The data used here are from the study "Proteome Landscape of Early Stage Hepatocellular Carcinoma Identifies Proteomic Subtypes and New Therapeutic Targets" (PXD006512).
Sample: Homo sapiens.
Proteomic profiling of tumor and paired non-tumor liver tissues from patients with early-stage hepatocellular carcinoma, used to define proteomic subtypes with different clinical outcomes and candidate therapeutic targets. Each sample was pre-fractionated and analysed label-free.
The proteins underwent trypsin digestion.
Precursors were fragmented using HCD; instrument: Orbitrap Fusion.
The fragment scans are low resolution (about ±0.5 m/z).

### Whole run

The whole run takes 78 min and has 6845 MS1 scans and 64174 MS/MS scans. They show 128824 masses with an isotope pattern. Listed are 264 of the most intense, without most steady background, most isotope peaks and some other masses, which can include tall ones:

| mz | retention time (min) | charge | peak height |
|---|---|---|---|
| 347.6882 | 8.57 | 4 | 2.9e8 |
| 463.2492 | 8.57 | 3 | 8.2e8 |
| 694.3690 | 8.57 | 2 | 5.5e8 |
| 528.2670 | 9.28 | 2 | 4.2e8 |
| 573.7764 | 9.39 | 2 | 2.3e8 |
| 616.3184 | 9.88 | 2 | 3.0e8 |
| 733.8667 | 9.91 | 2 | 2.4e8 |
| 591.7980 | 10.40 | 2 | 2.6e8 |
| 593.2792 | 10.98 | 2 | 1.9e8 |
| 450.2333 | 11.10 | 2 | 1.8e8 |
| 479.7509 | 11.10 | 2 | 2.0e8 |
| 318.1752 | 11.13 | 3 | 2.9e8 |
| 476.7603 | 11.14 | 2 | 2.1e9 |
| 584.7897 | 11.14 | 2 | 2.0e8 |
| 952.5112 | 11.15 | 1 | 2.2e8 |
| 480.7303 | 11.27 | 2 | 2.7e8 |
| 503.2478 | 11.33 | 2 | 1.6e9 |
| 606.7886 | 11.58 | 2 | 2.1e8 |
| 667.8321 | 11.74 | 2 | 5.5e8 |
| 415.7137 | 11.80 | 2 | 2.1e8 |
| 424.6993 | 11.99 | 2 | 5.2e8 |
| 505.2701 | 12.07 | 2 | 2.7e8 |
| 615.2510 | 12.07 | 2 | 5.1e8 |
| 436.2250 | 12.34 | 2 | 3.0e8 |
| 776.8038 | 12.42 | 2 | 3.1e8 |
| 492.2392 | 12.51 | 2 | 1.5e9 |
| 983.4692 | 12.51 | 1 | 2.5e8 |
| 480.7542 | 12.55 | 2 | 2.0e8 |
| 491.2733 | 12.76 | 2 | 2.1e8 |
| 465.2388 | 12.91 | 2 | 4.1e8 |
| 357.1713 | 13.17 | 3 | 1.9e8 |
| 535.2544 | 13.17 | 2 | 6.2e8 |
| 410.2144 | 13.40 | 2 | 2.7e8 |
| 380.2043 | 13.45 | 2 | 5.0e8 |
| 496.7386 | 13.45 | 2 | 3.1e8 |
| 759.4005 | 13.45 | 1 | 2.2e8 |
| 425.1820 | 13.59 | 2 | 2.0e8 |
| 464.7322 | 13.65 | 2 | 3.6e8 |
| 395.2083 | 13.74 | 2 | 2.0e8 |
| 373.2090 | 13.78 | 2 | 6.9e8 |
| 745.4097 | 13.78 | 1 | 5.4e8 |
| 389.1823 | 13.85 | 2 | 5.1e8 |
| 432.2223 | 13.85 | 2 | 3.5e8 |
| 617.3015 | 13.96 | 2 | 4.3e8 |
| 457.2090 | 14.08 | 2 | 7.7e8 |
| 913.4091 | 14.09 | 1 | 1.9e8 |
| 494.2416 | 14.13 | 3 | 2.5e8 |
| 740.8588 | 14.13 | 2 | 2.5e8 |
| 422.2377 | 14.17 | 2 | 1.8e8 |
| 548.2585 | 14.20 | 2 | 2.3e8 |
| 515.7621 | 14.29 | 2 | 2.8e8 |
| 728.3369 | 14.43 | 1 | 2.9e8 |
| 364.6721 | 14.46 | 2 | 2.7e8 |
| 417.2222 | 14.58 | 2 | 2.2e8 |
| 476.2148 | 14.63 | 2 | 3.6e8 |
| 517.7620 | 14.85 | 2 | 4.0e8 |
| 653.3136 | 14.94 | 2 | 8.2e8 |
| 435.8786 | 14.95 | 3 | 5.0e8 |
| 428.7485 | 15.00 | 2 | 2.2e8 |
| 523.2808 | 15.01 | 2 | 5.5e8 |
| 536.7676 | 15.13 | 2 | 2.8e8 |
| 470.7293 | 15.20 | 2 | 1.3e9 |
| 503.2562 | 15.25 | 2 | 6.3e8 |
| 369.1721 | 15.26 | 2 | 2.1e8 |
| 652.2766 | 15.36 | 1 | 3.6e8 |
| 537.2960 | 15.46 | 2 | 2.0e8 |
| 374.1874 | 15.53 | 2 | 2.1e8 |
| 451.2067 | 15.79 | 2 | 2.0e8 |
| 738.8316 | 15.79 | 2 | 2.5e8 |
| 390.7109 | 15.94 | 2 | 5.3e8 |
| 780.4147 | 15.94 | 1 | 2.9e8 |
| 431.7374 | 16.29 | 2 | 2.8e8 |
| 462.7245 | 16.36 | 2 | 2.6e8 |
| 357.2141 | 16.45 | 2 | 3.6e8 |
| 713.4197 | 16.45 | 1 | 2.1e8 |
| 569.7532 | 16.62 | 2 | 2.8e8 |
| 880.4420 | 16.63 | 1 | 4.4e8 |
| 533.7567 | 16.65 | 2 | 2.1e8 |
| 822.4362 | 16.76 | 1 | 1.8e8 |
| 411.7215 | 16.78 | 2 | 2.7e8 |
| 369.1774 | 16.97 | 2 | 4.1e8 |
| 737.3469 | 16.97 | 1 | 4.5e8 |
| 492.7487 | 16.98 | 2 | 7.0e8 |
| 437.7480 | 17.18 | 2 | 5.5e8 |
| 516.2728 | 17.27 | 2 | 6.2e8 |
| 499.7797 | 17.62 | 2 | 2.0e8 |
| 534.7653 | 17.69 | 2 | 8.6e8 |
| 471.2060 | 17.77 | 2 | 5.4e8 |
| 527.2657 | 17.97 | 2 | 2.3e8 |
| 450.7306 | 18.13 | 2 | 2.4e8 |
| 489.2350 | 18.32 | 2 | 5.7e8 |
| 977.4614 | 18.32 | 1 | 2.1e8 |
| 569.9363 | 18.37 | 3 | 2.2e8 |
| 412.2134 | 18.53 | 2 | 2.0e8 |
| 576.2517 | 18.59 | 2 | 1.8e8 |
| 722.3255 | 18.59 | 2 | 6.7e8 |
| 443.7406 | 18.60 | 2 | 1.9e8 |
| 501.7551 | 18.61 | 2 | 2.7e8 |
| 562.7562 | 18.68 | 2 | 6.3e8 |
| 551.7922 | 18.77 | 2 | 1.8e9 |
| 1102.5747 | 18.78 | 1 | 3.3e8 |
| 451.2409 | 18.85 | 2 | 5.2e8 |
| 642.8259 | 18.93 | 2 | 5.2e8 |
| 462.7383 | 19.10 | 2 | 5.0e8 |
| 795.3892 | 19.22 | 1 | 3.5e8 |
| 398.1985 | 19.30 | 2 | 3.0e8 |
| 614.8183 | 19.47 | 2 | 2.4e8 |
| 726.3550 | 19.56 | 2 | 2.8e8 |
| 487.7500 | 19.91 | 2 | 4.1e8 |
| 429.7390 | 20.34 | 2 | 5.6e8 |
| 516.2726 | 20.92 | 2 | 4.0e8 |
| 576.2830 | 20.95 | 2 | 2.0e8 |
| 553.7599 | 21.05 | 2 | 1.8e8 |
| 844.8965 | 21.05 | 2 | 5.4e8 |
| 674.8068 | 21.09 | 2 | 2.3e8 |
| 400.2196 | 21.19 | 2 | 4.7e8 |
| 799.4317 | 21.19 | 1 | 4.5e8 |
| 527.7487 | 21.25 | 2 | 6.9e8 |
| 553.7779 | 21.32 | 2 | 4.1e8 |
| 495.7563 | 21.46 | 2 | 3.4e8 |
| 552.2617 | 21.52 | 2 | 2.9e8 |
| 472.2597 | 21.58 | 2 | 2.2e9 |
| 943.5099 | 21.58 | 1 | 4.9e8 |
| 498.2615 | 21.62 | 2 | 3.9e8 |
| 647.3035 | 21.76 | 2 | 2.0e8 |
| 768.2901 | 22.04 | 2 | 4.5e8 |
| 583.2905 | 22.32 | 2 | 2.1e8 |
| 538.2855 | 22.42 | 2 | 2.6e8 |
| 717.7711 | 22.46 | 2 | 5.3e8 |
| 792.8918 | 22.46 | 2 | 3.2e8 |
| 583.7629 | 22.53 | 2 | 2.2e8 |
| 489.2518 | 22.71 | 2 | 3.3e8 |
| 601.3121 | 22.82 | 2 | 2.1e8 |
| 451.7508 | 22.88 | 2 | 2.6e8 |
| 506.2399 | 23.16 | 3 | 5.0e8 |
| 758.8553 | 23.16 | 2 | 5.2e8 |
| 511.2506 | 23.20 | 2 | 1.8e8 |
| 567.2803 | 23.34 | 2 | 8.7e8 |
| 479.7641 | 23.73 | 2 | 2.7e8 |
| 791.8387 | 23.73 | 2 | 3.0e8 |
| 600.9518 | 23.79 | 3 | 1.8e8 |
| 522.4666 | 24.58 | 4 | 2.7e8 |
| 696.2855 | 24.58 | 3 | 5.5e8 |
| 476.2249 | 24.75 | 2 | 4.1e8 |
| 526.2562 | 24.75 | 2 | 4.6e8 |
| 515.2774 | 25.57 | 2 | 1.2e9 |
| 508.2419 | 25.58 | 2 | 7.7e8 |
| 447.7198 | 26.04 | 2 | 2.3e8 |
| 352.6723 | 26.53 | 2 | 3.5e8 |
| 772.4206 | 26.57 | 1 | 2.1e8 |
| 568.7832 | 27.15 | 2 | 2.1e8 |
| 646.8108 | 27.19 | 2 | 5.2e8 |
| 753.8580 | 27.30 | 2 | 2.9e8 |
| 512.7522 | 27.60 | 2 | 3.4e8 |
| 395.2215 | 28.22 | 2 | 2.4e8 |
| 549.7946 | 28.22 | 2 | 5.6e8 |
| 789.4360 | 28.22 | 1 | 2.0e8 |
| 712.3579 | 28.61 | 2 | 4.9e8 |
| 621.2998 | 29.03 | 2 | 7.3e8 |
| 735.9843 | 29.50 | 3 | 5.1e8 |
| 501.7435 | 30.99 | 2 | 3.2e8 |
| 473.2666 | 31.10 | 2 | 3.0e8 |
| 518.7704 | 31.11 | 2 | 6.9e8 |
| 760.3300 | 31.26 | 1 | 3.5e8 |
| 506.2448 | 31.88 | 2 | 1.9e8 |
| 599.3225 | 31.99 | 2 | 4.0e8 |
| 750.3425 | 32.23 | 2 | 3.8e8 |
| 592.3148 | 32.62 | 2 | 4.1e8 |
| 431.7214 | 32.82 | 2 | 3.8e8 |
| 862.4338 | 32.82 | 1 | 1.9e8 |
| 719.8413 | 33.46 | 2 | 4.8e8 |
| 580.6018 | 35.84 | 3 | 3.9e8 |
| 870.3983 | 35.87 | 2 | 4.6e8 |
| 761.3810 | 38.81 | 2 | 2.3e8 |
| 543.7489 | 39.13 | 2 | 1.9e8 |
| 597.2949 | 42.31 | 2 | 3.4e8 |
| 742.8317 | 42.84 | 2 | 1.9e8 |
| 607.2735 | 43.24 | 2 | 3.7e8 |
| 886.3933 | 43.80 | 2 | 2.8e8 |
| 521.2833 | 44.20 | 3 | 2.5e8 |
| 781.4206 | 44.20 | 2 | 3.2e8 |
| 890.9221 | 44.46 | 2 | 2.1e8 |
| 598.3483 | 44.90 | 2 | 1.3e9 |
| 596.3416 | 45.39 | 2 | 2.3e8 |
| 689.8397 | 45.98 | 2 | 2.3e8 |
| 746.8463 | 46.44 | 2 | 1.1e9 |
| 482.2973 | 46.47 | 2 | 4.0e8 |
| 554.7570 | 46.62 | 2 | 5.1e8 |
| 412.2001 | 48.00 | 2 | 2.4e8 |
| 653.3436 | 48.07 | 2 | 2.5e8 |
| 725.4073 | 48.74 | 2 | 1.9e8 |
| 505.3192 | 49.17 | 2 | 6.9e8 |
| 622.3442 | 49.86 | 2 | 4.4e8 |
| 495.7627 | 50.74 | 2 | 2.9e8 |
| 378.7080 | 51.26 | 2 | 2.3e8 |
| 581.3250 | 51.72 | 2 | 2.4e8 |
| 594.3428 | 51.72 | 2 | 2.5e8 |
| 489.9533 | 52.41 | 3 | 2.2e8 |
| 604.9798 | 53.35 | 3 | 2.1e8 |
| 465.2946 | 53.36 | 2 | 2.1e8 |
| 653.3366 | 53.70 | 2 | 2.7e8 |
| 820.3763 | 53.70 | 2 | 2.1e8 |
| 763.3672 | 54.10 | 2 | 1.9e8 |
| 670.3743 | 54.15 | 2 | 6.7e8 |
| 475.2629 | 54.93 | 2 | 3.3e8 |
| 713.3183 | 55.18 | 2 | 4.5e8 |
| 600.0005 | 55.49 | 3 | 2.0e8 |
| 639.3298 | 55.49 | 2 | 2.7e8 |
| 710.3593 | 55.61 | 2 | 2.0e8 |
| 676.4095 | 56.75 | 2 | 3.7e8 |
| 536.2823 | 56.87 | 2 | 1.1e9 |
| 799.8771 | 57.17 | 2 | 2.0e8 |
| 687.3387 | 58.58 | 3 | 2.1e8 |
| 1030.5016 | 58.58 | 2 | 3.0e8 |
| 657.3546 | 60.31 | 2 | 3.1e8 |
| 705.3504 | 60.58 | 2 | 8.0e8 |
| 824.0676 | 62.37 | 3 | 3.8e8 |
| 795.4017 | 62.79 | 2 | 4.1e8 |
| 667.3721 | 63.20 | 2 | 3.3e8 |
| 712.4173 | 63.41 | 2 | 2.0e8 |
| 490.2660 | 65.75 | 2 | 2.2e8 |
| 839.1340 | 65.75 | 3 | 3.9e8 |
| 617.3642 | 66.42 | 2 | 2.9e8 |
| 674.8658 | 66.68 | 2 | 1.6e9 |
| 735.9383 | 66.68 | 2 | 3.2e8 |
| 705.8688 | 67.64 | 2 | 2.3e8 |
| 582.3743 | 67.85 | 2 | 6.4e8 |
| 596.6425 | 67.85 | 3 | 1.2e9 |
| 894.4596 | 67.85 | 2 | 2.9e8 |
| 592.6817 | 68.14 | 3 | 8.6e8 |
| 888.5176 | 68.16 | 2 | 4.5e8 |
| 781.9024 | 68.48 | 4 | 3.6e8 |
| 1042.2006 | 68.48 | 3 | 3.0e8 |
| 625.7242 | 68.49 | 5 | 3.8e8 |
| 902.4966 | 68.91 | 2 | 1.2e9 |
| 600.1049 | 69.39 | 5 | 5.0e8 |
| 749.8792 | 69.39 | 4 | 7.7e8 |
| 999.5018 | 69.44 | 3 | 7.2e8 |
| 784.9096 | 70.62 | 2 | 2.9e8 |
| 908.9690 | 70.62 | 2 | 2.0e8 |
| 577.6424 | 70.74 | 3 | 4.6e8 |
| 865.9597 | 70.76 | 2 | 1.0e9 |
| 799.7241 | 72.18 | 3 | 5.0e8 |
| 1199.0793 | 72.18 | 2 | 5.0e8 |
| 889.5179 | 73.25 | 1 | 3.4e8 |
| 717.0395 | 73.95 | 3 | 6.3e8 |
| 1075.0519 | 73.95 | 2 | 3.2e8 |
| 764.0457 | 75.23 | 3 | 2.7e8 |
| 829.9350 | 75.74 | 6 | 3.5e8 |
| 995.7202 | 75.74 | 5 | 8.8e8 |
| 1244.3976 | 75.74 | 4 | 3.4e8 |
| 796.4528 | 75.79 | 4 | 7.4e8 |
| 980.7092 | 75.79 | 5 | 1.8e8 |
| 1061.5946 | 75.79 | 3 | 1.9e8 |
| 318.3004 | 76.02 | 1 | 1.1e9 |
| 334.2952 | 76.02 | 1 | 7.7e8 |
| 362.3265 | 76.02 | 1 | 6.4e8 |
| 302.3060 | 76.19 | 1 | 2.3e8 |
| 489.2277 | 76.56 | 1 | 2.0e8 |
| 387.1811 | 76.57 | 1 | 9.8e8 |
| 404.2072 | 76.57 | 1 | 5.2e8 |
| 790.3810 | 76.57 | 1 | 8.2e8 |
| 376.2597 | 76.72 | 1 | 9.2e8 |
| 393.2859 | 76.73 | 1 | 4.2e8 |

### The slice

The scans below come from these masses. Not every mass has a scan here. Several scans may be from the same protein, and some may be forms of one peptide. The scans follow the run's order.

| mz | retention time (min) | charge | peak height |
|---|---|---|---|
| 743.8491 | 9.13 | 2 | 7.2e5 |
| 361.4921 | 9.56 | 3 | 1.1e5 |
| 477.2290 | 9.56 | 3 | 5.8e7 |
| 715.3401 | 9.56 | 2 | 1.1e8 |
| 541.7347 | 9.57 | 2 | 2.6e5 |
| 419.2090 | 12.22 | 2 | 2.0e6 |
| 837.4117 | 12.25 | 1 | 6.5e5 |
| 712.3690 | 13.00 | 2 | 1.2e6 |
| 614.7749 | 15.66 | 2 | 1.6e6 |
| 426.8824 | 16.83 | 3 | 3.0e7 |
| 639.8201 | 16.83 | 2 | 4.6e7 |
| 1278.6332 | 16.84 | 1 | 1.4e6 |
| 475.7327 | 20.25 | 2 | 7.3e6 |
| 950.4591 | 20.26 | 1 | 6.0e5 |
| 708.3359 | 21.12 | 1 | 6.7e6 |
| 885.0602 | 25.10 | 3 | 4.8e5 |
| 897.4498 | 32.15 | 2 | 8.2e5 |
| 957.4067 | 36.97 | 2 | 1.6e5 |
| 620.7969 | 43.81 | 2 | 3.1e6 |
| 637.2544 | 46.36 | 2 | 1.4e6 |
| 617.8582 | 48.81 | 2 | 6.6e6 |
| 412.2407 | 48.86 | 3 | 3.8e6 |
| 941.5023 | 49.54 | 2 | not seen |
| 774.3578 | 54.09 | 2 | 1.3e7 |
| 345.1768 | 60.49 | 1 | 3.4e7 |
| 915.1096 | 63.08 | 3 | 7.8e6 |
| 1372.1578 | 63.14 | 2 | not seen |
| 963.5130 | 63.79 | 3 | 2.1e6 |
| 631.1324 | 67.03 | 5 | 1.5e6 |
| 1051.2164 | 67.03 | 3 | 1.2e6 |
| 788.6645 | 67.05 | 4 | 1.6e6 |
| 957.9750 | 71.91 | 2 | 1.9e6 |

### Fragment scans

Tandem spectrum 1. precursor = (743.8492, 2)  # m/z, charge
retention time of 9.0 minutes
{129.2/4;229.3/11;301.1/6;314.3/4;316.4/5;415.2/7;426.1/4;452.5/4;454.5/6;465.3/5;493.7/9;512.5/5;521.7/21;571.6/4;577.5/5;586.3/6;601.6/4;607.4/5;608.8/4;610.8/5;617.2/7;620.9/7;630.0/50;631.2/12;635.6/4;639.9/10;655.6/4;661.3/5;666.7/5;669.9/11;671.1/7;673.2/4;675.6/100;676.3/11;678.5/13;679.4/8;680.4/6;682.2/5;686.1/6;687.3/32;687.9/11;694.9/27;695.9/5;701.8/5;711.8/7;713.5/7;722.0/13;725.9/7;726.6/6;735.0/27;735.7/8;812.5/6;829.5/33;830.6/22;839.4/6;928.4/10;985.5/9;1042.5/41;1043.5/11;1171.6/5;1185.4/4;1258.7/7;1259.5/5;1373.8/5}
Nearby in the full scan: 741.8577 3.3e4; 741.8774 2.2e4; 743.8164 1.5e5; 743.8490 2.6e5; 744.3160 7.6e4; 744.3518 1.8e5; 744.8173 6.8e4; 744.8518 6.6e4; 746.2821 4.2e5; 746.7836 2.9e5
Peptide candidates:
* IDSEGGVSANH(cam)TSR: 0.65
From: Peroxisomal multifunctional enzyme type 2 (HSD17B4, P51659), if the peptide is right
Fragment matches: 829.5 y7, 415.2 y7^2+, 928.4 y8, 985.5 y9, 493.7 y9^2+, 1042.5 y10, 521.7 y10^2+, 1171.6 y11, 586.3 y11^2+, 1258.7 y12, 630.0 y12^2+, 1373.8 y13, 687.3 y13^2+, 229.3 b2, 812.5 y7-NH3, 678.5 y13-H2O^2+, 735.0 precursor-H2O^2+, 830.6 y7 isotope, 1043.5 y10 isotope, 1259.5 y12 isotope

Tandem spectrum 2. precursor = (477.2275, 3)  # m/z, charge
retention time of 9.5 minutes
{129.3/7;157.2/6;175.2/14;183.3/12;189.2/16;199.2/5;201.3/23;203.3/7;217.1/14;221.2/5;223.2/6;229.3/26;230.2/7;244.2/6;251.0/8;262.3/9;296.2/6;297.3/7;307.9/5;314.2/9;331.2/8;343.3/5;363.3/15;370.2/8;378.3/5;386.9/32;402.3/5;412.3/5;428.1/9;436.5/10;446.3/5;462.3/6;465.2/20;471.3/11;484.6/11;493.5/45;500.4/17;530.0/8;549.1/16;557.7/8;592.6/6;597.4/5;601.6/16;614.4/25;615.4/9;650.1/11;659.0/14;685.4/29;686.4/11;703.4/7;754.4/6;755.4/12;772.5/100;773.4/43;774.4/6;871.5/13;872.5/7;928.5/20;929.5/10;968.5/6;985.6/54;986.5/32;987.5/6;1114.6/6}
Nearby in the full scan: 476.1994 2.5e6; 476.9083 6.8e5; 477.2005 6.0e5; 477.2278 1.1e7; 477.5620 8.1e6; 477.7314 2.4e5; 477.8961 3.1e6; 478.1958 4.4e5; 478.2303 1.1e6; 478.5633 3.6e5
Peptide candidates:
* IDSEGGVSANHTSR: 0.99
From: Peroxisomal multifunctional enzyme type 2 (HSD17B4, P51659)
Fragment matches: 175.2 y1, 262.3 y2, 363.3 y3, 500.4 y4, 614.4 y5, 307.9 y5^2+, 685.4 y6, 343.3 y6^2+, 772.5 y7, 386.9 y7^2+, 871.5 y8, 436.5 y8^2+, 928.5 y9, 985.6 y10, 493.5 y10^2+, 1114.6 y11, 557.7 y11^2+, 601.6 y12^2+, 659.0 y13^2+, 229.3 b2, 157.2 y1-H2O, 244.2 y2-H2O, 597.4 y5-NH3, 754.4 y7-H2O, 755.4 y7-NH3, 968.5 y10-NH3, 549.1 y11-H2O^2+, 650.1 y13-H2O^2+, 201.3 a2, 471.3 precursor-H2O^3+, 615.4 y5 isotope, 686.4 y6 isotope, 773.4 y7 isotope, 872.5 y8 isotope, 929.5 y9 isotope, 986.5 y10 isotope

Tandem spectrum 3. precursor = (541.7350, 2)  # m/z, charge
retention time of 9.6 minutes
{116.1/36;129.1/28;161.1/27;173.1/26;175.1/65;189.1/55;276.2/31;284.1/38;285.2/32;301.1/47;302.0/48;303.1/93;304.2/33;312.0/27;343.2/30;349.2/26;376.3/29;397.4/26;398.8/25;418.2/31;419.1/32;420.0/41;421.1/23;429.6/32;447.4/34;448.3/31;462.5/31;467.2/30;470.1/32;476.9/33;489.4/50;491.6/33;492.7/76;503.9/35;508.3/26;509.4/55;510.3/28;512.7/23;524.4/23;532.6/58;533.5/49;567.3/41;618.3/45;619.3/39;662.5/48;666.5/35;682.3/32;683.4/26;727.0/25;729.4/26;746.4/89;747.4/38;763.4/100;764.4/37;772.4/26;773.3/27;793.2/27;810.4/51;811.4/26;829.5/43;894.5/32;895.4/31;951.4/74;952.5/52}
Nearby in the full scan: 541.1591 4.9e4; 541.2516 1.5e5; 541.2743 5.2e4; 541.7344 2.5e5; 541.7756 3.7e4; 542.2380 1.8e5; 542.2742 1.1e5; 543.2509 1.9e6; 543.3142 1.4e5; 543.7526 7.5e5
Peptide candidates:
* MGMTEDDKR: 0.99
From: Guanine nucleotide exchange factor VAV2 (VAV2, P52735)
Fragment matches: 175.1 y1, 303.1 y2, 418.2 y3, 662.5 y5, 763.4 y6, 894.5 y7, 951.4 y8, 189.1 b2, 161.1 a2, 532.6 precursor-H2O^2+, 764.4 y6 isotope, 952.5 y8 isotope

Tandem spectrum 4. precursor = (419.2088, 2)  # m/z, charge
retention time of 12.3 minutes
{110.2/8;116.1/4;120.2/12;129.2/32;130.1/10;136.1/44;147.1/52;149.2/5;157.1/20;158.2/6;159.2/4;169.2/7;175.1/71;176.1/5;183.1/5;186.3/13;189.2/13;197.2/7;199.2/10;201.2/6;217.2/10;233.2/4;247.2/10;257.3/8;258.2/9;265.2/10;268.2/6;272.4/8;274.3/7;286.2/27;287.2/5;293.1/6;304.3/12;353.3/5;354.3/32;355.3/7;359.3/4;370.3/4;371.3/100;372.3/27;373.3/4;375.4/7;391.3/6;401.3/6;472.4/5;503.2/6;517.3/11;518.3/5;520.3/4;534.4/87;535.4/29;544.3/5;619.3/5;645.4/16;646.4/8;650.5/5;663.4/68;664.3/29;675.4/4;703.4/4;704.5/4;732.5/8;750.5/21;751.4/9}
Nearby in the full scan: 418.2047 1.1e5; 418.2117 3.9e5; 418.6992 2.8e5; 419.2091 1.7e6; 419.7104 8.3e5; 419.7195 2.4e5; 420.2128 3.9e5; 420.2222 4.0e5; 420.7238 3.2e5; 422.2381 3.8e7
Peptide candidates:
* SSEYPVR: 0.99
From: Galactokinase (GALK1, P51570)
Fragment matches: 274.3 y2, 371.3 y3, 534.4 y4, 663.4 y5, 750.5 y6, 304.3 b3, 257.3 y2-NH3, 353.3 y3-H2O, 354.3 y3-NH3, 517.3 y4-NH3, 157.1 b2-H2O, 286.2 b3-H2O, 147.1 a2, 175.1 y1 or b2, 645.4 y5-H2O or b6-H2O, 136.1 imm(Y), 355.3 y3-NH3 isotope, 372.3 y3 isotope, 518.3 y4-NH3 isotope, 535.4 y4 isotope, 664.3 y5 isotope, 751.4 y6 isotope

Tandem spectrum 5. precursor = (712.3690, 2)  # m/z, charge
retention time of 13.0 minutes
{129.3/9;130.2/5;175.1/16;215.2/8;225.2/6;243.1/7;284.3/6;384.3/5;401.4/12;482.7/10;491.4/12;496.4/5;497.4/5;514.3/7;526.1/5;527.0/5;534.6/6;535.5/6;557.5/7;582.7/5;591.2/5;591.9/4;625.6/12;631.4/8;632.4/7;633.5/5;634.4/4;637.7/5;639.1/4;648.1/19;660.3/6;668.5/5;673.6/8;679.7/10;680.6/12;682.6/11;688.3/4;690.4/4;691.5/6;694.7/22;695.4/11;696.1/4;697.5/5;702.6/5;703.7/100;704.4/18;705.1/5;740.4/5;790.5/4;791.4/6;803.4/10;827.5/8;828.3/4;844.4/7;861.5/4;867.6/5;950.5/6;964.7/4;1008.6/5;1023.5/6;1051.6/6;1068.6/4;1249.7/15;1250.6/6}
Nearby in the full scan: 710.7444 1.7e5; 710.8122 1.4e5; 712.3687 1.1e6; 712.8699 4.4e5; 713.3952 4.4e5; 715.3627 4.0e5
Peptide candidates:
* ELLSHSAERPER: 0.99
From: Guanine nucleotide exchange factor VAV2 (VAV2, P52735)
Fragment matches: 175.1 y1, 401.4 y3, 557.5 y4, 844.4 y7, 491.4 y8^2+, 1068.6 y9, 648.1 y11^2+, 243.1 b2, 867.6 b8, 1023.5 b9, 1249.7 b11, 625.6 b11^2+, 384.3 y3-NH3, 668.5 y5-H2O, 740.4 y6-NH3, 827.5 y7-NH3, 1051.6 y9-NH3, 225.2 b2-H2O, 215.2 a2, 703.7 precursor-H2O^2+, 828.3 y7-NH3 isotope, 1250.6 b11 isotope

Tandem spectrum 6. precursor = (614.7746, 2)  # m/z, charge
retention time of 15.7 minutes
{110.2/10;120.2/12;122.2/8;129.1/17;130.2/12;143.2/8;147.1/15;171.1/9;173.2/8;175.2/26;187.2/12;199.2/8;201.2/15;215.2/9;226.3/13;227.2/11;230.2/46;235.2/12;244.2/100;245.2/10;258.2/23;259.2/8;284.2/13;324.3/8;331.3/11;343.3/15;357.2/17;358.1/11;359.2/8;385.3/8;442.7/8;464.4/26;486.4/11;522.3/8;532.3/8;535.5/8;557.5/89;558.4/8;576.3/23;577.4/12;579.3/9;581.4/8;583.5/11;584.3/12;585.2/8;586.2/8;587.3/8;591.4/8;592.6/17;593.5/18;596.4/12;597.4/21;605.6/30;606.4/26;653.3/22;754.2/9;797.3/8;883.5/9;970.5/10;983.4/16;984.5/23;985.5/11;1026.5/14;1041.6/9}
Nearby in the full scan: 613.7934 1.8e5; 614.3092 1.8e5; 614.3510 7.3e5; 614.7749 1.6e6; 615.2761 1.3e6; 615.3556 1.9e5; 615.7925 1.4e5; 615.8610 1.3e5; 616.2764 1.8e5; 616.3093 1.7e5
Peptide candidates:
* DADLTDTAQTR plus a sodium ion in place of a proton (+21.982 Da), site not determined: 0.70
From: GDP-L-fucose synthase (GFUS, Q13630), if the peptide is right
Fragment matches: 175.2 y1, 576.3 y5, 557.5 y10^2+, 187.2 b2, 324.3 b3, 653.3 b6, 754.2 b7, 258.2 y2-H2O, 605.6 precursor-H2O^2+

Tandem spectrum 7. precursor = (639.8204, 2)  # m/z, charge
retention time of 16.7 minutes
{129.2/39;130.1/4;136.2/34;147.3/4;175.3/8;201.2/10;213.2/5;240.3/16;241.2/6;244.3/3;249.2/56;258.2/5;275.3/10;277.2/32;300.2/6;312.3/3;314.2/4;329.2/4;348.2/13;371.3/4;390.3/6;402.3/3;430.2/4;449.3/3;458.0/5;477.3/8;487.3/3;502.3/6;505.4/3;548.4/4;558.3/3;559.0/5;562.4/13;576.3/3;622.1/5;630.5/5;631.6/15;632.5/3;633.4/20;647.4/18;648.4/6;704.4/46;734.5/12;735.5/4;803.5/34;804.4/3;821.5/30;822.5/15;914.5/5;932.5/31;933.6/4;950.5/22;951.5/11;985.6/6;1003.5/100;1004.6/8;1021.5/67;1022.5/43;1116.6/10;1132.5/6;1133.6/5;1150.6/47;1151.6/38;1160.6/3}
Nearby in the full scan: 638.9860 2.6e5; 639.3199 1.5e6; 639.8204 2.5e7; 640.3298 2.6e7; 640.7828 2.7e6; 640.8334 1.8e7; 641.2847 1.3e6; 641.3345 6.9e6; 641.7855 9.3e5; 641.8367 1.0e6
Peptide candidates:
* KEAESSPFVER: 0.99
From: Endoplasmin (HSP90B1, P14625)
Fragment matches: 175.3 y1, 647.4 y5, 734.5 y6, 821.5 y7, 950.5 y8, 1021.5 y9, 1150.6 y10, 258.2 b2, 329.2 b3, 1132.5 y10-H2O, 240.3 b2-H2O, 312.3 b3-NH3, 430.2 a4, 648.4 y5 isotope, 735.5 y6 isotope, 822.5 y7 isotope, 951.5 y8 isotope, 1022.5 y9 isotope, 1151.6 y10 isotope

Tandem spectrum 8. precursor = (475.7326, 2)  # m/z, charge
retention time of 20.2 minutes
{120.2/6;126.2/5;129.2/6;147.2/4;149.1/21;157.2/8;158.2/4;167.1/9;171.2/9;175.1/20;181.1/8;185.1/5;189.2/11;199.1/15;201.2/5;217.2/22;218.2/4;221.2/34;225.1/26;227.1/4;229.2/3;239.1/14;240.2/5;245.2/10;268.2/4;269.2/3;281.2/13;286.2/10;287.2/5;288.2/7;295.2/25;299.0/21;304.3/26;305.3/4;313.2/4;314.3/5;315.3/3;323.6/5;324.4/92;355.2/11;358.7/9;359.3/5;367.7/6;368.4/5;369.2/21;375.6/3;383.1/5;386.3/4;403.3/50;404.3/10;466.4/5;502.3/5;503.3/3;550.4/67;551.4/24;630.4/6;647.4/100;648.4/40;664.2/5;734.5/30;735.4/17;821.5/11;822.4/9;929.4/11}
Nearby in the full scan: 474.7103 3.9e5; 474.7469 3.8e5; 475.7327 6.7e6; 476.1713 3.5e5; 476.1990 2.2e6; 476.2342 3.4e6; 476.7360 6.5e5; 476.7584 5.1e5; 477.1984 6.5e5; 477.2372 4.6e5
Against scan 7, the neutral mass is about 328.18 Da lighter. Recurring here: that scan's y1, y5, y6 and y7.
Peptide candidates:
* ESSPFVER: 0.99
From: Endoplasmin (HSP90B1, P14625)
Fragment matches: 175.1 y1, 403.3 y3, 550.4 y4, 647.4 y5, 324.4 y5^2+, 734.5 y6, 821.5 y7, 217.2 b2, 157.2 y1-H2O, 386.3 y3-NH3, 630.4 y5-NH3, 199.1 b2-H2O, 383.1 b4-H2O, 189.2 a2, 286.2 b3-H2O or y2-H2O, 304.3 y2 or b3, 120.2 imm(F), 404.3 y3 isotope, 551.4 y4 isotope, 648.4 y5 isotope, 735.4 y6 isotope

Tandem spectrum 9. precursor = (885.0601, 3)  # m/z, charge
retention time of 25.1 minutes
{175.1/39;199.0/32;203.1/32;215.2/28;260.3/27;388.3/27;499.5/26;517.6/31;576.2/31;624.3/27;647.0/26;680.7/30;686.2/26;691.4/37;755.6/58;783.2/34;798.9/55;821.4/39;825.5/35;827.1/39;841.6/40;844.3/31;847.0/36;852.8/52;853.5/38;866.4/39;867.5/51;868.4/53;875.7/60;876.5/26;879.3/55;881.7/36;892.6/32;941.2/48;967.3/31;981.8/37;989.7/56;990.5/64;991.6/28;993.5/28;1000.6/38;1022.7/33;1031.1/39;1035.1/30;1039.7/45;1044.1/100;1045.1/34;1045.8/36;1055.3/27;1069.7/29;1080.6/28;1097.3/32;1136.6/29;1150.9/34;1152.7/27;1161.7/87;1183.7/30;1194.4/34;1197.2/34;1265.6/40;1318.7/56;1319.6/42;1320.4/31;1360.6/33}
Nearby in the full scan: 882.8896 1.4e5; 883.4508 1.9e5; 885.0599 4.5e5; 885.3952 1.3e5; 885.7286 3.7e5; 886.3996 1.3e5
Peptide candidates:
* DSEEDVVETPAVSHDEHTHQEIK with a sodium ion in place of a proton (+21.982 Da) (unlocalised): 0.90
From: Lipoamide acyltransferase component of branched-chain alpha-keto acid dehydrogenase complex, mitochondrial (DBT, P11182)
Fragment matches: 260.3 y2, 892.6 y7, 1136.6 y9, 1360.6 y11, 680.7 y11^2+, 1039.7 y18^2+, 1097.3 y19^2+, 1161.7 y20^2+, 847.0 y22^3+, 203.1 b2, 576.2 b5, 1194.4 b11, 881.7 b16^2+, 1000.6 b18^2+, 798.9 b21^3+, 1152.7 y20-H2O^2+, 175.1 a2, 755.6 y6 or b20^3+, 879.3 precursor-H2O^3+

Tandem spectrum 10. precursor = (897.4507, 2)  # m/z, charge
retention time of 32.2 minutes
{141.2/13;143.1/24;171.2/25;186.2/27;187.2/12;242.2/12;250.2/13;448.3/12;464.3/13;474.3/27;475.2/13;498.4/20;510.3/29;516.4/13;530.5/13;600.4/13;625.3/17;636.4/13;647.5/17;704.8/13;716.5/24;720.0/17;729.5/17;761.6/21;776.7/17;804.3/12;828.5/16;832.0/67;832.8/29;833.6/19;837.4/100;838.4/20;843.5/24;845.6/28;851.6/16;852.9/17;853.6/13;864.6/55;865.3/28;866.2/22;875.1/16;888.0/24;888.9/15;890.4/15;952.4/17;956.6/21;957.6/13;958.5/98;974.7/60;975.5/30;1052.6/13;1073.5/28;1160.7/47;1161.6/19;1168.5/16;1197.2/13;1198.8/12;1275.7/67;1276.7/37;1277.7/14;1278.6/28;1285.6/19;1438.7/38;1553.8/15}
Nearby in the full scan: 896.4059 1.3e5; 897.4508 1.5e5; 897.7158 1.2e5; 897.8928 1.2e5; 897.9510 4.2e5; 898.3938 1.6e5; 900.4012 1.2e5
Peptide candidates:
* AVANYDSVEEGEKVVK(cam): 0.45
* AVANYDSVEEGEK(cam)VVK: 0.30
The fragments leave the site open.
From: Peroxisomal multifunctional enzyme type 2 (HSD17B4, P51659), if the peptide is right
Fragment matches, taking the likeliest candidate: 530.5 y4, 716.5 y6, 845.6 y7, 974.7 y8, 1073.5 y9, 1160.7 y10, 1275.7 y11, 1438.7 y12, 720.0 y12^2+, 171.2 b2, 242.2 b3, 186.2 y1-H2O, 828.5 y7-NH3, 143.1 a2, 975.5 y8 isotope, 1161.6 y10 isotope, 1276.7 y11 isotope

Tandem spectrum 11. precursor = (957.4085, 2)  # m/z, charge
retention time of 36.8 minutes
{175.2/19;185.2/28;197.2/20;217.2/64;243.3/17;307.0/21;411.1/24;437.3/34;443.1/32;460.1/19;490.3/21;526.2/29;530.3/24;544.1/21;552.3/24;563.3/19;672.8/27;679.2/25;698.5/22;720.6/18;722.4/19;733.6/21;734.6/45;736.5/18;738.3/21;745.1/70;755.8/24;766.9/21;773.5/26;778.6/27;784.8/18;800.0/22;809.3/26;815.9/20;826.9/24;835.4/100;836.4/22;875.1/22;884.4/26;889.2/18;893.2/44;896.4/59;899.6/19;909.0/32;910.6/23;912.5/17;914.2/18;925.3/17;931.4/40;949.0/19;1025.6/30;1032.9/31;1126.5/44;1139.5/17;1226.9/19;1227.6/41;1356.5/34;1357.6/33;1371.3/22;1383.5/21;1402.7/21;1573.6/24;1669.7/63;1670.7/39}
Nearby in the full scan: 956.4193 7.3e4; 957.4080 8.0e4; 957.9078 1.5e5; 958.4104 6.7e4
Peptide candidates:
* PFPSEETTENDDDVYR: 0.99
From: Guanine nucleotide exchange factor VAV2 (VAV2, P52735)
Fragment matches: 175.2 y1, 437.3 y3, 552.3 y4, 896.4 y7, 1025.6 y8, 1126.5 y9, 1227.6 y10, 1356.5 y11, 1669.7 y14, 835.4 y14^2+, 909.0 y15^2+, 217.2 a2, 530.3 a5, 1357.6 y11 isotope, 1670.7 y14 isotope

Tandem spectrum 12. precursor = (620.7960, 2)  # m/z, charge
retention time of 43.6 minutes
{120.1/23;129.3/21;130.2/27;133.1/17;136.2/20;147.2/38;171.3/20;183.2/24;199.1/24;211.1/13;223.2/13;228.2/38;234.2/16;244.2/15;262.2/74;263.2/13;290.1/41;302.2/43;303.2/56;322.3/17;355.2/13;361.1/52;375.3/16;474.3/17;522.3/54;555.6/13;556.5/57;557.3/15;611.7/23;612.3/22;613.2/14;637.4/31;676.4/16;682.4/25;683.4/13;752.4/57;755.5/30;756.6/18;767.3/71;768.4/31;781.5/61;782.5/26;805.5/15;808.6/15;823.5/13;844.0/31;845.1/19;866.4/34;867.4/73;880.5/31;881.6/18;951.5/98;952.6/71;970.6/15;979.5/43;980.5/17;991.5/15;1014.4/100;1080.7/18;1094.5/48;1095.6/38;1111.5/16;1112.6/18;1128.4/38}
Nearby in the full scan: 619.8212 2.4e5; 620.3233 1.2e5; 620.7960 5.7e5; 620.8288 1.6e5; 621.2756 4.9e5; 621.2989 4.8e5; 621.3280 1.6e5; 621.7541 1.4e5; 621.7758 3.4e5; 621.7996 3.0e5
Peptide candidates:
* C(cam)EAVVADVLDK plus a sodium ion in place of a proton (+21.982 Da), site not determined: 0.90
From: Peroxisomal multifunctional enzyme type 2 (HSD17B4, P51659)
Fragment matches: 147.2 y1, 262.2 y2, 375.3 y3, 474.3 y4, 682.4 y6, 781.5 y7, 880.5 y8, 951.5 y9, 1080.7 y10, 290.1 b2, 361.1 b3, 767.3 b7, 866.4 b8, 979.5 b9, 1094.5 b10, 133.1 a1, 611.7 precursor-H2O^2+, 683.4 y6 isotope, 768.4 b7 isotope, 782.5 y7 isotope, 881.6 y8 isotope, 952.6 y9 isotope, 980.5 b9 isotope, 1095.6 b10 isotope

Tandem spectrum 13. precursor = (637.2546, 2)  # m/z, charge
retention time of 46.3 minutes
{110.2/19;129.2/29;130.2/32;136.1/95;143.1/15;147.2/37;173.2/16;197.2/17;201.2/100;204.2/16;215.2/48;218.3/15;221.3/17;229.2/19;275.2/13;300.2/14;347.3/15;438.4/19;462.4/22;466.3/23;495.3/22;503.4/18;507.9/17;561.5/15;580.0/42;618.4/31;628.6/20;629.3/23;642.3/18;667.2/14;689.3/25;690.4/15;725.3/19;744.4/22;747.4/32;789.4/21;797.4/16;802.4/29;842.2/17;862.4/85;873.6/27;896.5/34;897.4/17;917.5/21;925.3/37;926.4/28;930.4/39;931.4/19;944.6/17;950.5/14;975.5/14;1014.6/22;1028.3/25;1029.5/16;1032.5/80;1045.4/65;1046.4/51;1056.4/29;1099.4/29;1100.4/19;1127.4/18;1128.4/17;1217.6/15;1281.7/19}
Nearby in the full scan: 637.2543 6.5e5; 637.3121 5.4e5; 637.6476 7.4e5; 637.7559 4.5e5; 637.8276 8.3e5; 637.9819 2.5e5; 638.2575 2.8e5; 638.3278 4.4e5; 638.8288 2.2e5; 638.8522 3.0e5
Peptide candidates:
* DLDWDEEMAK + a sodium ion in place of a proton (+21.982 Da) (site open): 0.90
From: Acyl-CoA synthetase short-chain family member 3, mitochondrial (ACSS3, Q9H6R3)
Fragment matches: 147.2 y1, 218.3 y2, 629.3 y5, 744.4 y6, 930.4 y7, 1045.4 y8, 580.0 y9^2+, 229.2 b2, 925.3 b7, 1056.4 b8, 1127.4 b9, 129.2 y1-H2O, 201.2 a2, 628.6 precursor-H2O^2+, 926.4 b7 isotope, 931.4 y7 isotope, 1046.4 y8 isotope

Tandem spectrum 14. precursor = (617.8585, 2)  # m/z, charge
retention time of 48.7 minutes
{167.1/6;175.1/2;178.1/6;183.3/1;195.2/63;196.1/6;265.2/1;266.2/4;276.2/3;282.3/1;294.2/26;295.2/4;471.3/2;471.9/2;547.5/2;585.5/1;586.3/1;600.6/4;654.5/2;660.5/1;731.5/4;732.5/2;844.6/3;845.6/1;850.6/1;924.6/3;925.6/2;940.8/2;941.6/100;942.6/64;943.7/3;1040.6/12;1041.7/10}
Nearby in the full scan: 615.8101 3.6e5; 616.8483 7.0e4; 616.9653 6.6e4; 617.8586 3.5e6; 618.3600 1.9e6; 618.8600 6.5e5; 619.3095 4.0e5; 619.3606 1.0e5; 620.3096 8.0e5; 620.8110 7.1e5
Peptide candidates:
* GHVPLALC(cam)VLR: 0.99
From: Acyl-CoA synthetase short-chain family member 3, mitochondrial (ACSS3, Q9H6R3)
Fragment matches: 175.1 y1, 731.5 y6, 844.6 y7, 941.6 y8, 1040.6 y9, 195.2 b2, 294.2 b3, 924.6 y8-NH3, 178.1 b2-NH3, 276.2 b3-H2O, 167.1 a2, 266.2 a3, 732.5 y6 isotope, 845.6 y7 isotope, 925.6 y8-NH3 isotope, 942.6 y8 isotope, 1041.7 y9 isotope

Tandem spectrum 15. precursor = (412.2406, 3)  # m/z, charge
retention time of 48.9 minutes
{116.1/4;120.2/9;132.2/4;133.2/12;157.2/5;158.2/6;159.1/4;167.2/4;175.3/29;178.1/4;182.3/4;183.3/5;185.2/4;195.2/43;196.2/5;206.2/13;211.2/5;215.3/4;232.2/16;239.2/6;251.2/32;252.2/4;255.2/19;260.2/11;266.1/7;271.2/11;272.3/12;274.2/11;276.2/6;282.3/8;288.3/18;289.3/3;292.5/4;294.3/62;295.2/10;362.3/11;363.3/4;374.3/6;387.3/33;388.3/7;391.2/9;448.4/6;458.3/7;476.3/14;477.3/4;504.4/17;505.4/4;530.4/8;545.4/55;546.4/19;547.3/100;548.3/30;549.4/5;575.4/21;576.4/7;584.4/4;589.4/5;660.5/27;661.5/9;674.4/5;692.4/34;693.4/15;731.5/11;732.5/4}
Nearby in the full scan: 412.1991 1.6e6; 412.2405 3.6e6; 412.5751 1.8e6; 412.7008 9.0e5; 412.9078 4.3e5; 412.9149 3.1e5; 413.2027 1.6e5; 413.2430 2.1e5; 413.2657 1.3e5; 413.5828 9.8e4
The same neutral mass as scan 14, in a different charge state and at about the same time. Recurring here: scan 14's b2, b3, y1 and y6.
Peptide candidates:
* GHVPLALC(cam)VLR: 0.99
From: Acyl-CoA synthetase short-chain family member 3, mitochondrial (ACSS3, Q9H6R3)
Fragment matches: 175.3 y1, 288.3 y2, 387.3 y3, 547.3 y4, 274.2 y4^2+, 660.5 y5, 731.5 y6, 589.4 y10^2+, 195.2 b2, 294.3 b3, 391.2 b4, 504.4 b5, 575.4 b6, 157.2 y1-H2O, 158.2 y1-NH3, 271.2 y2-NH3, 530.4 y4-NH3, 276.2 b3-H2O, 167.2 a2, 388.3 y3 isotope, 505.4 b5 isotope, 548.3 y4 isotope, 576.4 b6 isotope, 661.5 y5 isotope, 732.5 y6 isotope

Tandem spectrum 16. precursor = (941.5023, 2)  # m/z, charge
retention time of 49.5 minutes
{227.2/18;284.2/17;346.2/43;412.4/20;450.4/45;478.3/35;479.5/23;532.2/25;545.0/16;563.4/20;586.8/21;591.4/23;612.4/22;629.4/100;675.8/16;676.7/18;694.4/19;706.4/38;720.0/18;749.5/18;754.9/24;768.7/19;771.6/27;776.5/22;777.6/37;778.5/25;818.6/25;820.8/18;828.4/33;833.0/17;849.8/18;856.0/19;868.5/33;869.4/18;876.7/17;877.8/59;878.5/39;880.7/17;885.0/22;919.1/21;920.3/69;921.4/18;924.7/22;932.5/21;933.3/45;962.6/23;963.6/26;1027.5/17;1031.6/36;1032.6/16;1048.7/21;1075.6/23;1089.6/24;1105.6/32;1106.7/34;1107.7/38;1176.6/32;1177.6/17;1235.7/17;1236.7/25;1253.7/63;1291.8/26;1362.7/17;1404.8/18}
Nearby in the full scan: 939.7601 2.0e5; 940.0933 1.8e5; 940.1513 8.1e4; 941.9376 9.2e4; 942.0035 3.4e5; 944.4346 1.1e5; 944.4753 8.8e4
Peptide candidates:
* ILGGHLDAK(cam)GSFPWQAK: 0.75
From: Haptoglobin (HP, P00738) (or a close relative), if the peptide is right
Fragment matches: 346.2 y3, 532.2 y4, 629.4 y5, 776.5 y6, 1105.6 y9, 1176.6 y10, 1291.8 y11, 1404.8 y12, 771.6 y13^2+, 828.4 y15^2+, 885.0 y16^2+, 227.2 b2, 284.2 b3, 478.3 b5, 591.4 b6, 706.4 b7, 777.6 b8, 962.6 b9, 1106.7 b11, 1253.7 b12, 833.0 b15^2+, 868.5 b16^2+, 612.4 y5-NH3, 1089.6 b11-NH3, 1235.7 b12-H2O, 1236.7 b12-NH3, 563.4 a6, 932.5 precursor-H2O^2+, 1177.6 y10 isotope

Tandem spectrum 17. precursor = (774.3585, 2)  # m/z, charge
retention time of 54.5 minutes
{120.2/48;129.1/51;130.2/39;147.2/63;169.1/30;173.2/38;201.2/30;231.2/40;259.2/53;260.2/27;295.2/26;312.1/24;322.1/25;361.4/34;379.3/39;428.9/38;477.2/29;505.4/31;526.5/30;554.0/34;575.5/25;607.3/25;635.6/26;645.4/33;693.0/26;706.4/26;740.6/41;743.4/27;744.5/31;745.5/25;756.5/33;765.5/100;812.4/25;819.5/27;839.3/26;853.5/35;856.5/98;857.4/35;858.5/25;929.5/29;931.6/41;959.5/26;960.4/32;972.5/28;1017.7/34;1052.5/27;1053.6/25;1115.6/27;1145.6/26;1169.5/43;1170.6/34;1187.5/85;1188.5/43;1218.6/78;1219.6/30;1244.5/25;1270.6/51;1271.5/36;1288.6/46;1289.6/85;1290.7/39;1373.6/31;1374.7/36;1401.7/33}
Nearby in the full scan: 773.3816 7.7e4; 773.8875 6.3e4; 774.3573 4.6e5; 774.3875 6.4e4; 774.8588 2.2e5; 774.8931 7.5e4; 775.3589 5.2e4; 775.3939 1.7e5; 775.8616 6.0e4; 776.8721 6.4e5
Peptide candidates:
* EEASDYLELDTIK + a sodium ion in place of a proton (+21.982 Da) (site open): 0.90
From: Endoplasmin (HSP90B1, P14625)
Fragment matches: 147.2 y1, 260.2 y2, 361.4 y3, 740.6 y6, 853.5 y7, 1218.6 y10, 1289.6 y11, 645.4 y11^2+, 259.2 b2, 959.5 b8, 1187.5 b10, 1288.6 b11, 1401.7 b12, 129.1 y1-H2O, 312.1 b3-H2O, 1169.5 b10-H2O, 1270.6 b11-H2O, 231.2 a2, 765.5 precursor-H2O^2+, 1170.6 b10-H2O isotope, 1188.5 b10 isotope, 1219.6 y10 isotope, 1271.5 b11-H2O isotope, 1290.7 y11 isotope

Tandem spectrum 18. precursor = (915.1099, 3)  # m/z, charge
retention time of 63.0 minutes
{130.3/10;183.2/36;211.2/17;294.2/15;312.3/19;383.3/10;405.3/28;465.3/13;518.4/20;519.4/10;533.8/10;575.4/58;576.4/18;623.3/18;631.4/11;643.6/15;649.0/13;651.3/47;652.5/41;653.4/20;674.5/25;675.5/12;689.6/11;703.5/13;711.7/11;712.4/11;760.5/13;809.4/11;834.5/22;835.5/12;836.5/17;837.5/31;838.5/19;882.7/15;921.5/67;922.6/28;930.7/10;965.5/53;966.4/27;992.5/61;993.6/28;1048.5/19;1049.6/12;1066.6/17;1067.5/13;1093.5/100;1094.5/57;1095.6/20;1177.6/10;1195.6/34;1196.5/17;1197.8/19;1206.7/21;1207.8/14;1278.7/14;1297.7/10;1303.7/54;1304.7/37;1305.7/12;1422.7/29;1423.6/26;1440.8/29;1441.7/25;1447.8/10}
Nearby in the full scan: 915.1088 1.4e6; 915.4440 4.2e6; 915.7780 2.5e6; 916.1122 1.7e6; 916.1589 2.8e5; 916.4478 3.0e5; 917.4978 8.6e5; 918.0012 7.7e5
Peptide candidates:
* VLDHWWQTETGSPITASC(cam)VGLGNSK: 0.99
From: Acyl-CoA synthetase short-chain family member 3, mitochondrial (ACSS3, Q9H6R3)
Fragment matches: 405.3 y4, 518.4 y5, 575.4 y6, 674.5 y7, 834.5 y8, 921.5 y9, 992.5 y10, 1093.5 y11, 1206.7 y12, 1303.7 y13, 1447.8 y15, 465.3 b4, 651.3 b5, 837.5 b6, 965.5 b7, 1066.6 b8, 533.8 b8^2+, 1195.6 b9, 649.0 b10^2+, 1440.8 b12, 1048.5 b8-H2O, 1177.6 b9-H2O, 1278.7 b10-H2O, 1422.7 b12-H2O, 760.5 b13-H2O^2+, 576.4 y6 isotope, 675.5 y7 isotope, 835.5 y8 isotope, 838.5 b6 isotope, 922.6 y9 isotope, 966.4 b7 isotope, 993.6 y10 isotope, 1067.5 b8 isotope, 1094.5 y11 isotope, 1196.5 b9 isotope, 1207.8 y12 isotope, 1304.7 y13 isotope, 1423.6 b12-H2O isotope, 1441.7 b12 isotope

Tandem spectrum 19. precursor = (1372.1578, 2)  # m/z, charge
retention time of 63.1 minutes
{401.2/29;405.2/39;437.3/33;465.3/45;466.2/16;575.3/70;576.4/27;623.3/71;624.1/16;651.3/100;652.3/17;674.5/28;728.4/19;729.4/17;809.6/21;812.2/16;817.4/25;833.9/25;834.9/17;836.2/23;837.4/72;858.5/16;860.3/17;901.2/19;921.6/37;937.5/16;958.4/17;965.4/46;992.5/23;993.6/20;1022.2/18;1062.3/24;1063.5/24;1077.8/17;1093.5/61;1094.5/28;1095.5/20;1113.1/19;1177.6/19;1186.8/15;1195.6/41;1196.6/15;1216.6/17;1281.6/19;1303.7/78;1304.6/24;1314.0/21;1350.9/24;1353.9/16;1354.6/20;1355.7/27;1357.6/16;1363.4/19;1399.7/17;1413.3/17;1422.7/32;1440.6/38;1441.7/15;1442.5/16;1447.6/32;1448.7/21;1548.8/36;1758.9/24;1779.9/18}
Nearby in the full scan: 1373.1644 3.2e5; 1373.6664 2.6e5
Same neutral mass as scan 18, at another charge and at about the same time. Recurring here: scan 18's y4, y6, y7, y9, y10, y11, y13 and y15.
Peptide candidates:
* VLDHWWQTETGSPITASC(cam)VGLGNSK: 0.99
From: Acyl-CoA synthetase short-chain family member 3, mitochondrial (ACSS3, Q9H6R3)
Fragment matches: 405.2 y4, 575.3 y6, 674.5 y7, 921.6 y9, 992.5 y10, 1093.5 y11, 1303.7 y13, 1447.6 y15, 1548.8 y16, 465.3 b4, 651.3 b5, 837.4 b6, 965.4 b7, 1195.6 b9, 1353.9 b11, 1440.6 b12, 1177.6 b9-H2O, 1422.7 b12-H2O, 437.3 a4, 623.3 a5, 809.6 a6, 937.5 a7, 1363.4 precursor-H2O^2+, 466.2 b4 isotope, 576.4 y6 isotope, 652.3 b5 isotope, 1094.5 y11 isotope, 1196.6 b9 isotope, 1304.6 y13 isotope, 1441.7 b12 isotope, 1448.7 y15 isotope

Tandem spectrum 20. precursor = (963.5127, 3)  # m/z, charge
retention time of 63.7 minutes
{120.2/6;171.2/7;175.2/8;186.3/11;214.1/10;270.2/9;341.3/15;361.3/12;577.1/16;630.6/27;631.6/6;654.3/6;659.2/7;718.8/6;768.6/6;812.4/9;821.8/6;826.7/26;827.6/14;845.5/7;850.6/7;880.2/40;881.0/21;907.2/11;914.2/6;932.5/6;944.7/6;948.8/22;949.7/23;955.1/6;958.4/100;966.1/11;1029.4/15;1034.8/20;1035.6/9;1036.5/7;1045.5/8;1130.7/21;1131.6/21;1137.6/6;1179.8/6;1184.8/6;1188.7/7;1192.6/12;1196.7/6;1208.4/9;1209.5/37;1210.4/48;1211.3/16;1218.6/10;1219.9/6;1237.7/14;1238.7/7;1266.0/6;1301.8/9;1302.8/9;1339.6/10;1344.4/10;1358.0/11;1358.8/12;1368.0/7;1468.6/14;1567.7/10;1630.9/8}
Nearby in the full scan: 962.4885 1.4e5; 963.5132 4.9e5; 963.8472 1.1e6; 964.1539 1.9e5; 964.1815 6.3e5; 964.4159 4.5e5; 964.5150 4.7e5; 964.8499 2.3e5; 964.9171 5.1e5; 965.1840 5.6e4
Peptide candidates:
* VAVAIPNRPPDAVLTDTTSLNQAALYR plus a sodium ion in place of a proton (+21.982 Da), site not determined: 0.90
From: Peroxisomal multifunctional enzyme type 2 (HSD17B4, P51659)
Fragment matches: 175.2 y1, 361.3 y6^2+, 948.8 y8, 1237.7 y11, 1034.8 y19^2+, 1218.6 y22^2+, 907.2 y25^3+, 171.2 b2, 270.2 b3, 341.3 b4, 821.8 b8, 577.1 b11^2+, 826.7 b16^2+, 1358.0 b26^2+, 1209.5 y22-H2O^2+, 1266.0 y23-H2O^2+, 1238.7 y11 isotope

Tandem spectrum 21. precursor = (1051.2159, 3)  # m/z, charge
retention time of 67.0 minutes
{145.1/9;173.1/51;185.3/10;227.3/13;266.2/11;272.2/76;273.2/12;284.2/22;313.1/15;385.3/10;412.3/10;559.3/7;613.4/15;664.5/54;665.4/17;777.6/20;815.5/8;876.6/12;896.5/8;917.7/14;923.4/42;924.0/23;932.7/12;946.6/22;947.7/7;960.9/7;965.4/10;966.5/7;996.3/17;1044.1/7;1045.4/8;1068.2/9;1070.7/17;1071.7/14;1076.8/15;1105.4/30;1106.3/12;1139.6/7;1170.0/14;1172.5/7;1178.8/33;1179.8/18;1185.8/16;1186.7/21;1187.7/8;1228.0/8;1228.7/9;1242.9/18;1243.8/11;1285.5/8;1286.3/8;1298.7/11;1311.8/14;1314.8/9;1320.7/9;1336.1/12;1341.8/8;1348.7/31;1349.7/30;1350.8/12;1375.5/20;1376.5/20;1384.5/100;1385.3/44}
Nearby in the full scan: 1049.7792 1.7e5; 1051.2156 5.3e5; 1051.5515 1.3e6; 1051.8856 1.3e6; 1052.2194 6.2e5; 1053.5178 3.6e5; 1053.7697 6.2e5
Peptide candidates:
* TAVIPTNVFGPHDNFNIEDGHVLPGLIHK: 0.99
From: GDP-L-fucose synthase (GFUS, Q13630)
Fragment matches: 284.2 y2, 664.5 y6, 777.6 y7, 876.6 y8, 1070.7 y10, 1185.8 y11, 1314.8 y12, 1076.8 y19^2+, 1105.4 y20^2+, 1178.8 y21^2+, 1228.0 y22^2+, 1285.5 y23^2+, 1336.1 y24^2+, 1384.5 y25^2+, 923.4 y25^3+, 960.9 y26^3+, 173.1 b2, 272.2 b3, 385.3 b4, 266.2 y2-H2O, 145.1 a2, 1045.4 precursor-H2O^3+, 665.4 y6 isotope, 1071.7 y10 isotope

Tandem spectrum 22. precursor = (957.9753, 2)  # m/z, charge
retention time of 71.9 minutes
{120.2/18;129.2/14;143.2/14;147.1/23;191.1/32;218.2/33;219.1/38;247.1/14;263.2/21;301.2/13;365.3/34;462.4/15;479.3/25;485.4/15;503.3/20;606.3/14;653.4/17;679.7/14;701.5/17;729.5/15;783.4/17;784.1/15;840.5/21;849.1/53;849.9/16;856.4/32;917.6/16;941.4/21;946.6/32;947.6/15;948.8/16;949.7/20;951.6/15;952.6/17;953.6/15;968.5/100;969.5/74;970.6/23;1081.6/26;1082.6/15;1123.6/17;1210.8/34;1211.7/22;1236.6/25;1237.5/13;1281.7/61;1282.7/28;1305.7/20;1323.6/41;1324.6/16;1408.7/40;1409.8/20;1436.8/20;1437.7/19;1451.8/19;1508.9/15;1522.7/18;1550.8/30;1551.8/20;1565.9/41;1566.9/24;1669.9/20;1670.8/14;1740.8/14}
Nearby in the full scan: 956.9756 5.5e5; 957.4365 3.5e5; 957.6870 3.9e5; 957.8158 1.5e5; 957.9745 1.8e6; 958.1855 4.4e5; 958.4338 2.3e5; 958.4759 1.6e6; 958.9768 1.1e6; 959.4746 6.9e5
Peptide candidates:
* SMMGGGLAEIPGLSINFAK with a sodium ion in place of a proton (+21.982 Da) (unlocalised): 0.90
From: Peroxisomal multifunctional enzyme type 2 (HSD17B4, P51659)
Fragment matches: 147.1 y1, 218.2 y2, 365.3 y3, 479.3 y4, 946.6 y9, 1210.8 y11, 1281.7 y12, 1451.8 y14, 1508.9 y15, 1565.9 y16, 783.4 y16^2+, 849.1 y17^2+, 219.1 b2, 856.4 b9, 1123.6 b12, 1236.6 b13, 1323.6 b14, 1436.8 b15, 1550.8 b16, 129.2 y1-H2O, 503.3 b6-H2O, 1305.7 b14-H2O, 191.1 a2, 606.3 a7, 1669.9 a17, 120.2 imm(F), 947.6 y9 isotope, 1211.7 y11 isotope, 1237.5 b13 isotope, 1282.7 y12 isotope, 1324.6 b14 isotope, 1437.7 b15 isotope, 1551.8 b16 isotope, 1566.9 y16 isotope

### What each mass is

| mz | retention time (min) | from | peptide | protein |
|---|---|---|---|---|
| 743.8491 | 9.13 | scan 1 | IDSEGGVSANH(cam)TSR (uncertain) | HSD17B4, if the peptide is right |
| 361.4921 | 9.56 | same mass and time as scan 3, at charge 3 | MGMTEDDKR | VAV2 |
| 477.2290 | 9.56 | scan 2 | IDSEGGVSANHTSR | HSD17B4 |
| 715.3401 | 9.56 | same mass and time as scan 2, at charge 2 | IDSEGGVSANHTSR | HSD17B4 |
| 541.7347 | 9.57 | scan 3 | MGMTEDDKR | VAV2 |
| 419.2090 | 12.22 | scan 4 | SSEYPVR | GALK1 |
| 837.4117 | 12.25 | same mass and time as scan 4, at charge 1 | SSEYPVR | GALK1 |
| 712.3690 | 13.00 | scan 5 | ELLSHSAERPER | VAV2 |
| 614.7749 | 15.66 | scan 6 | DADLTDTAQTR plus a sodium ion in place of a proton (+21.982 Da), site not determined (uncertain) | GFUS, if the peptide is right |
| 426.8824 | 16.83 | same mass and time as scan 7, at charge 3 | KEAESSPFVER | HSP90B1 |
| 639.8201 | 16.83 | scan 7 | KEAESSPFVER | HSP90B1 |
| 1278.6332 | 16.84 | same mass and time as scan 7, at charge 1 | KEAESSPFVER | HSP90B1 |
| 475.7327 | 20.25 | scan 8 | ESSPFVER | HSP90B1 |
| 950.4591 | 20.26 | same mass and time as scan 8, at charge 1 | ESSPFVER | HSP90B1 |
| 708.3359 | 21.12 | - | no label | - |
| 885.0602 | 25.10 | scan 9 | DSEEDVVETPAVSHDEHTHQEIK with a sodium ion in place of a proton (+21.982 Da) (unlocalised) | DBT |
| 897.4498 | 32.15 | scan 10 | AVANYDSVEEGEKVVK(cam) (only a guess) | HSD17B4, if the peptide is right |
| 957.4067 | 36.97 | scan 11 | PFPSEETTENDDDVYR | VAV2 |
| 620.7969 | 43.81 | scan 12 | C(cam)EAVVADVLDK plus a sodium ion in place of a proton (+21.982 Da), site not determined | HSD17B4 |
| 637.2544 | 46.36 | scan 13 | DLDWDEEMAK with a sodium ion in place of a proton (+21.982 Da) (unlocalised) | ACSS3 |
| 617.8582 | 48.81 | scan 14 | GHVPLALC(cam)VLR | ACSS3 |
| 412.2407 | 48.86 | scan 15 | GHVPLALC(cam)VLR | ACSS3 |
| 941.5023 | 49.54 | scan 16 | ILGGHLDAK(cam)GSFPWQAK (uncertain) | HP (or a close relative), if the peptide is right |
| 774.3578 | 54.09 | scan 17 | EEASDYLELDTIK with a sodium ion in place of a proton (+21.982 Da); the site is not settled | HSP90B1 |
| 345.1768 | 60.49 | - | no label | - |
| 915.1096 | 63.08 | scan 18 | VLDHWWQTETGSPITASC(cam)VGLGNSK | ACSS3 |
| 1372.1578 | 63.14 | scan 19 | VLDHWWQTETGSPITASC(cam)VGLGNSK | ACSS3 |
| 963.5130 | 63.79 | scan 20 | VAVAIPNRPPDAVLTDTTSLNQAALYR with a sodium ion in place of a proton (+21.982 Da); the site is not settled | HSD17B4 |
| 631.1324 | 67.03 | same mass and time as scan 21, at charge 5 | TAVIPTNVFGPHDNFNIEDGHVLPGLIHK | GFUS |
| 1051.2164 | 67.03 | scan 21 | TAVIPTNVFGPHDNFNIEDGHVLPGLIHK | GFUS |
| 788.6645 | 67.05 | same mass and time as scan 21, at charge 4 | TAVIPTNVFGPHDNFNIEDGHVLPGLIHK | GFUS |
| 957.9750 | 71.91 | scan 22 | SMMGGGLAEIPGLSINFAK with a sodium ion in place of a proton (+21.982 Da); the site is not settled | HSD17B4 |

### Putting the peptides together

- Scans 2, 12, 20 and 22: 4 peptides of Peroxisomal multifunctional enzyme type 2 (HSD17B4, P51659). These scans cover residues 302-315, 385-403, 425-435 and 480-506 of its 736 residues. Scans 1 and 10 may belong here too.
- Scans 3, 5 and 11: 3 peptides of Guanine nucleotide exchange factor VAV2 (VAV2, P52735). These scans cover residues 128-143, 191-199 and 345-356 of its 878 residues.
- Scans 7, 8 and 17: 3 peptides of Endoplasmin (HSP90B1, P14625). These scans cover residues 253-265 and 547-557 of its 803 residues.
- Scans 13, 14, 15, 18 and 19: 3 peptides of Acyl-CoA synthetase short-chain family member 3, mitochondrial (ACSS3, Q9H6R3). These scans cover residues 270-279, 444-468 and 595-605 of its 686 residues.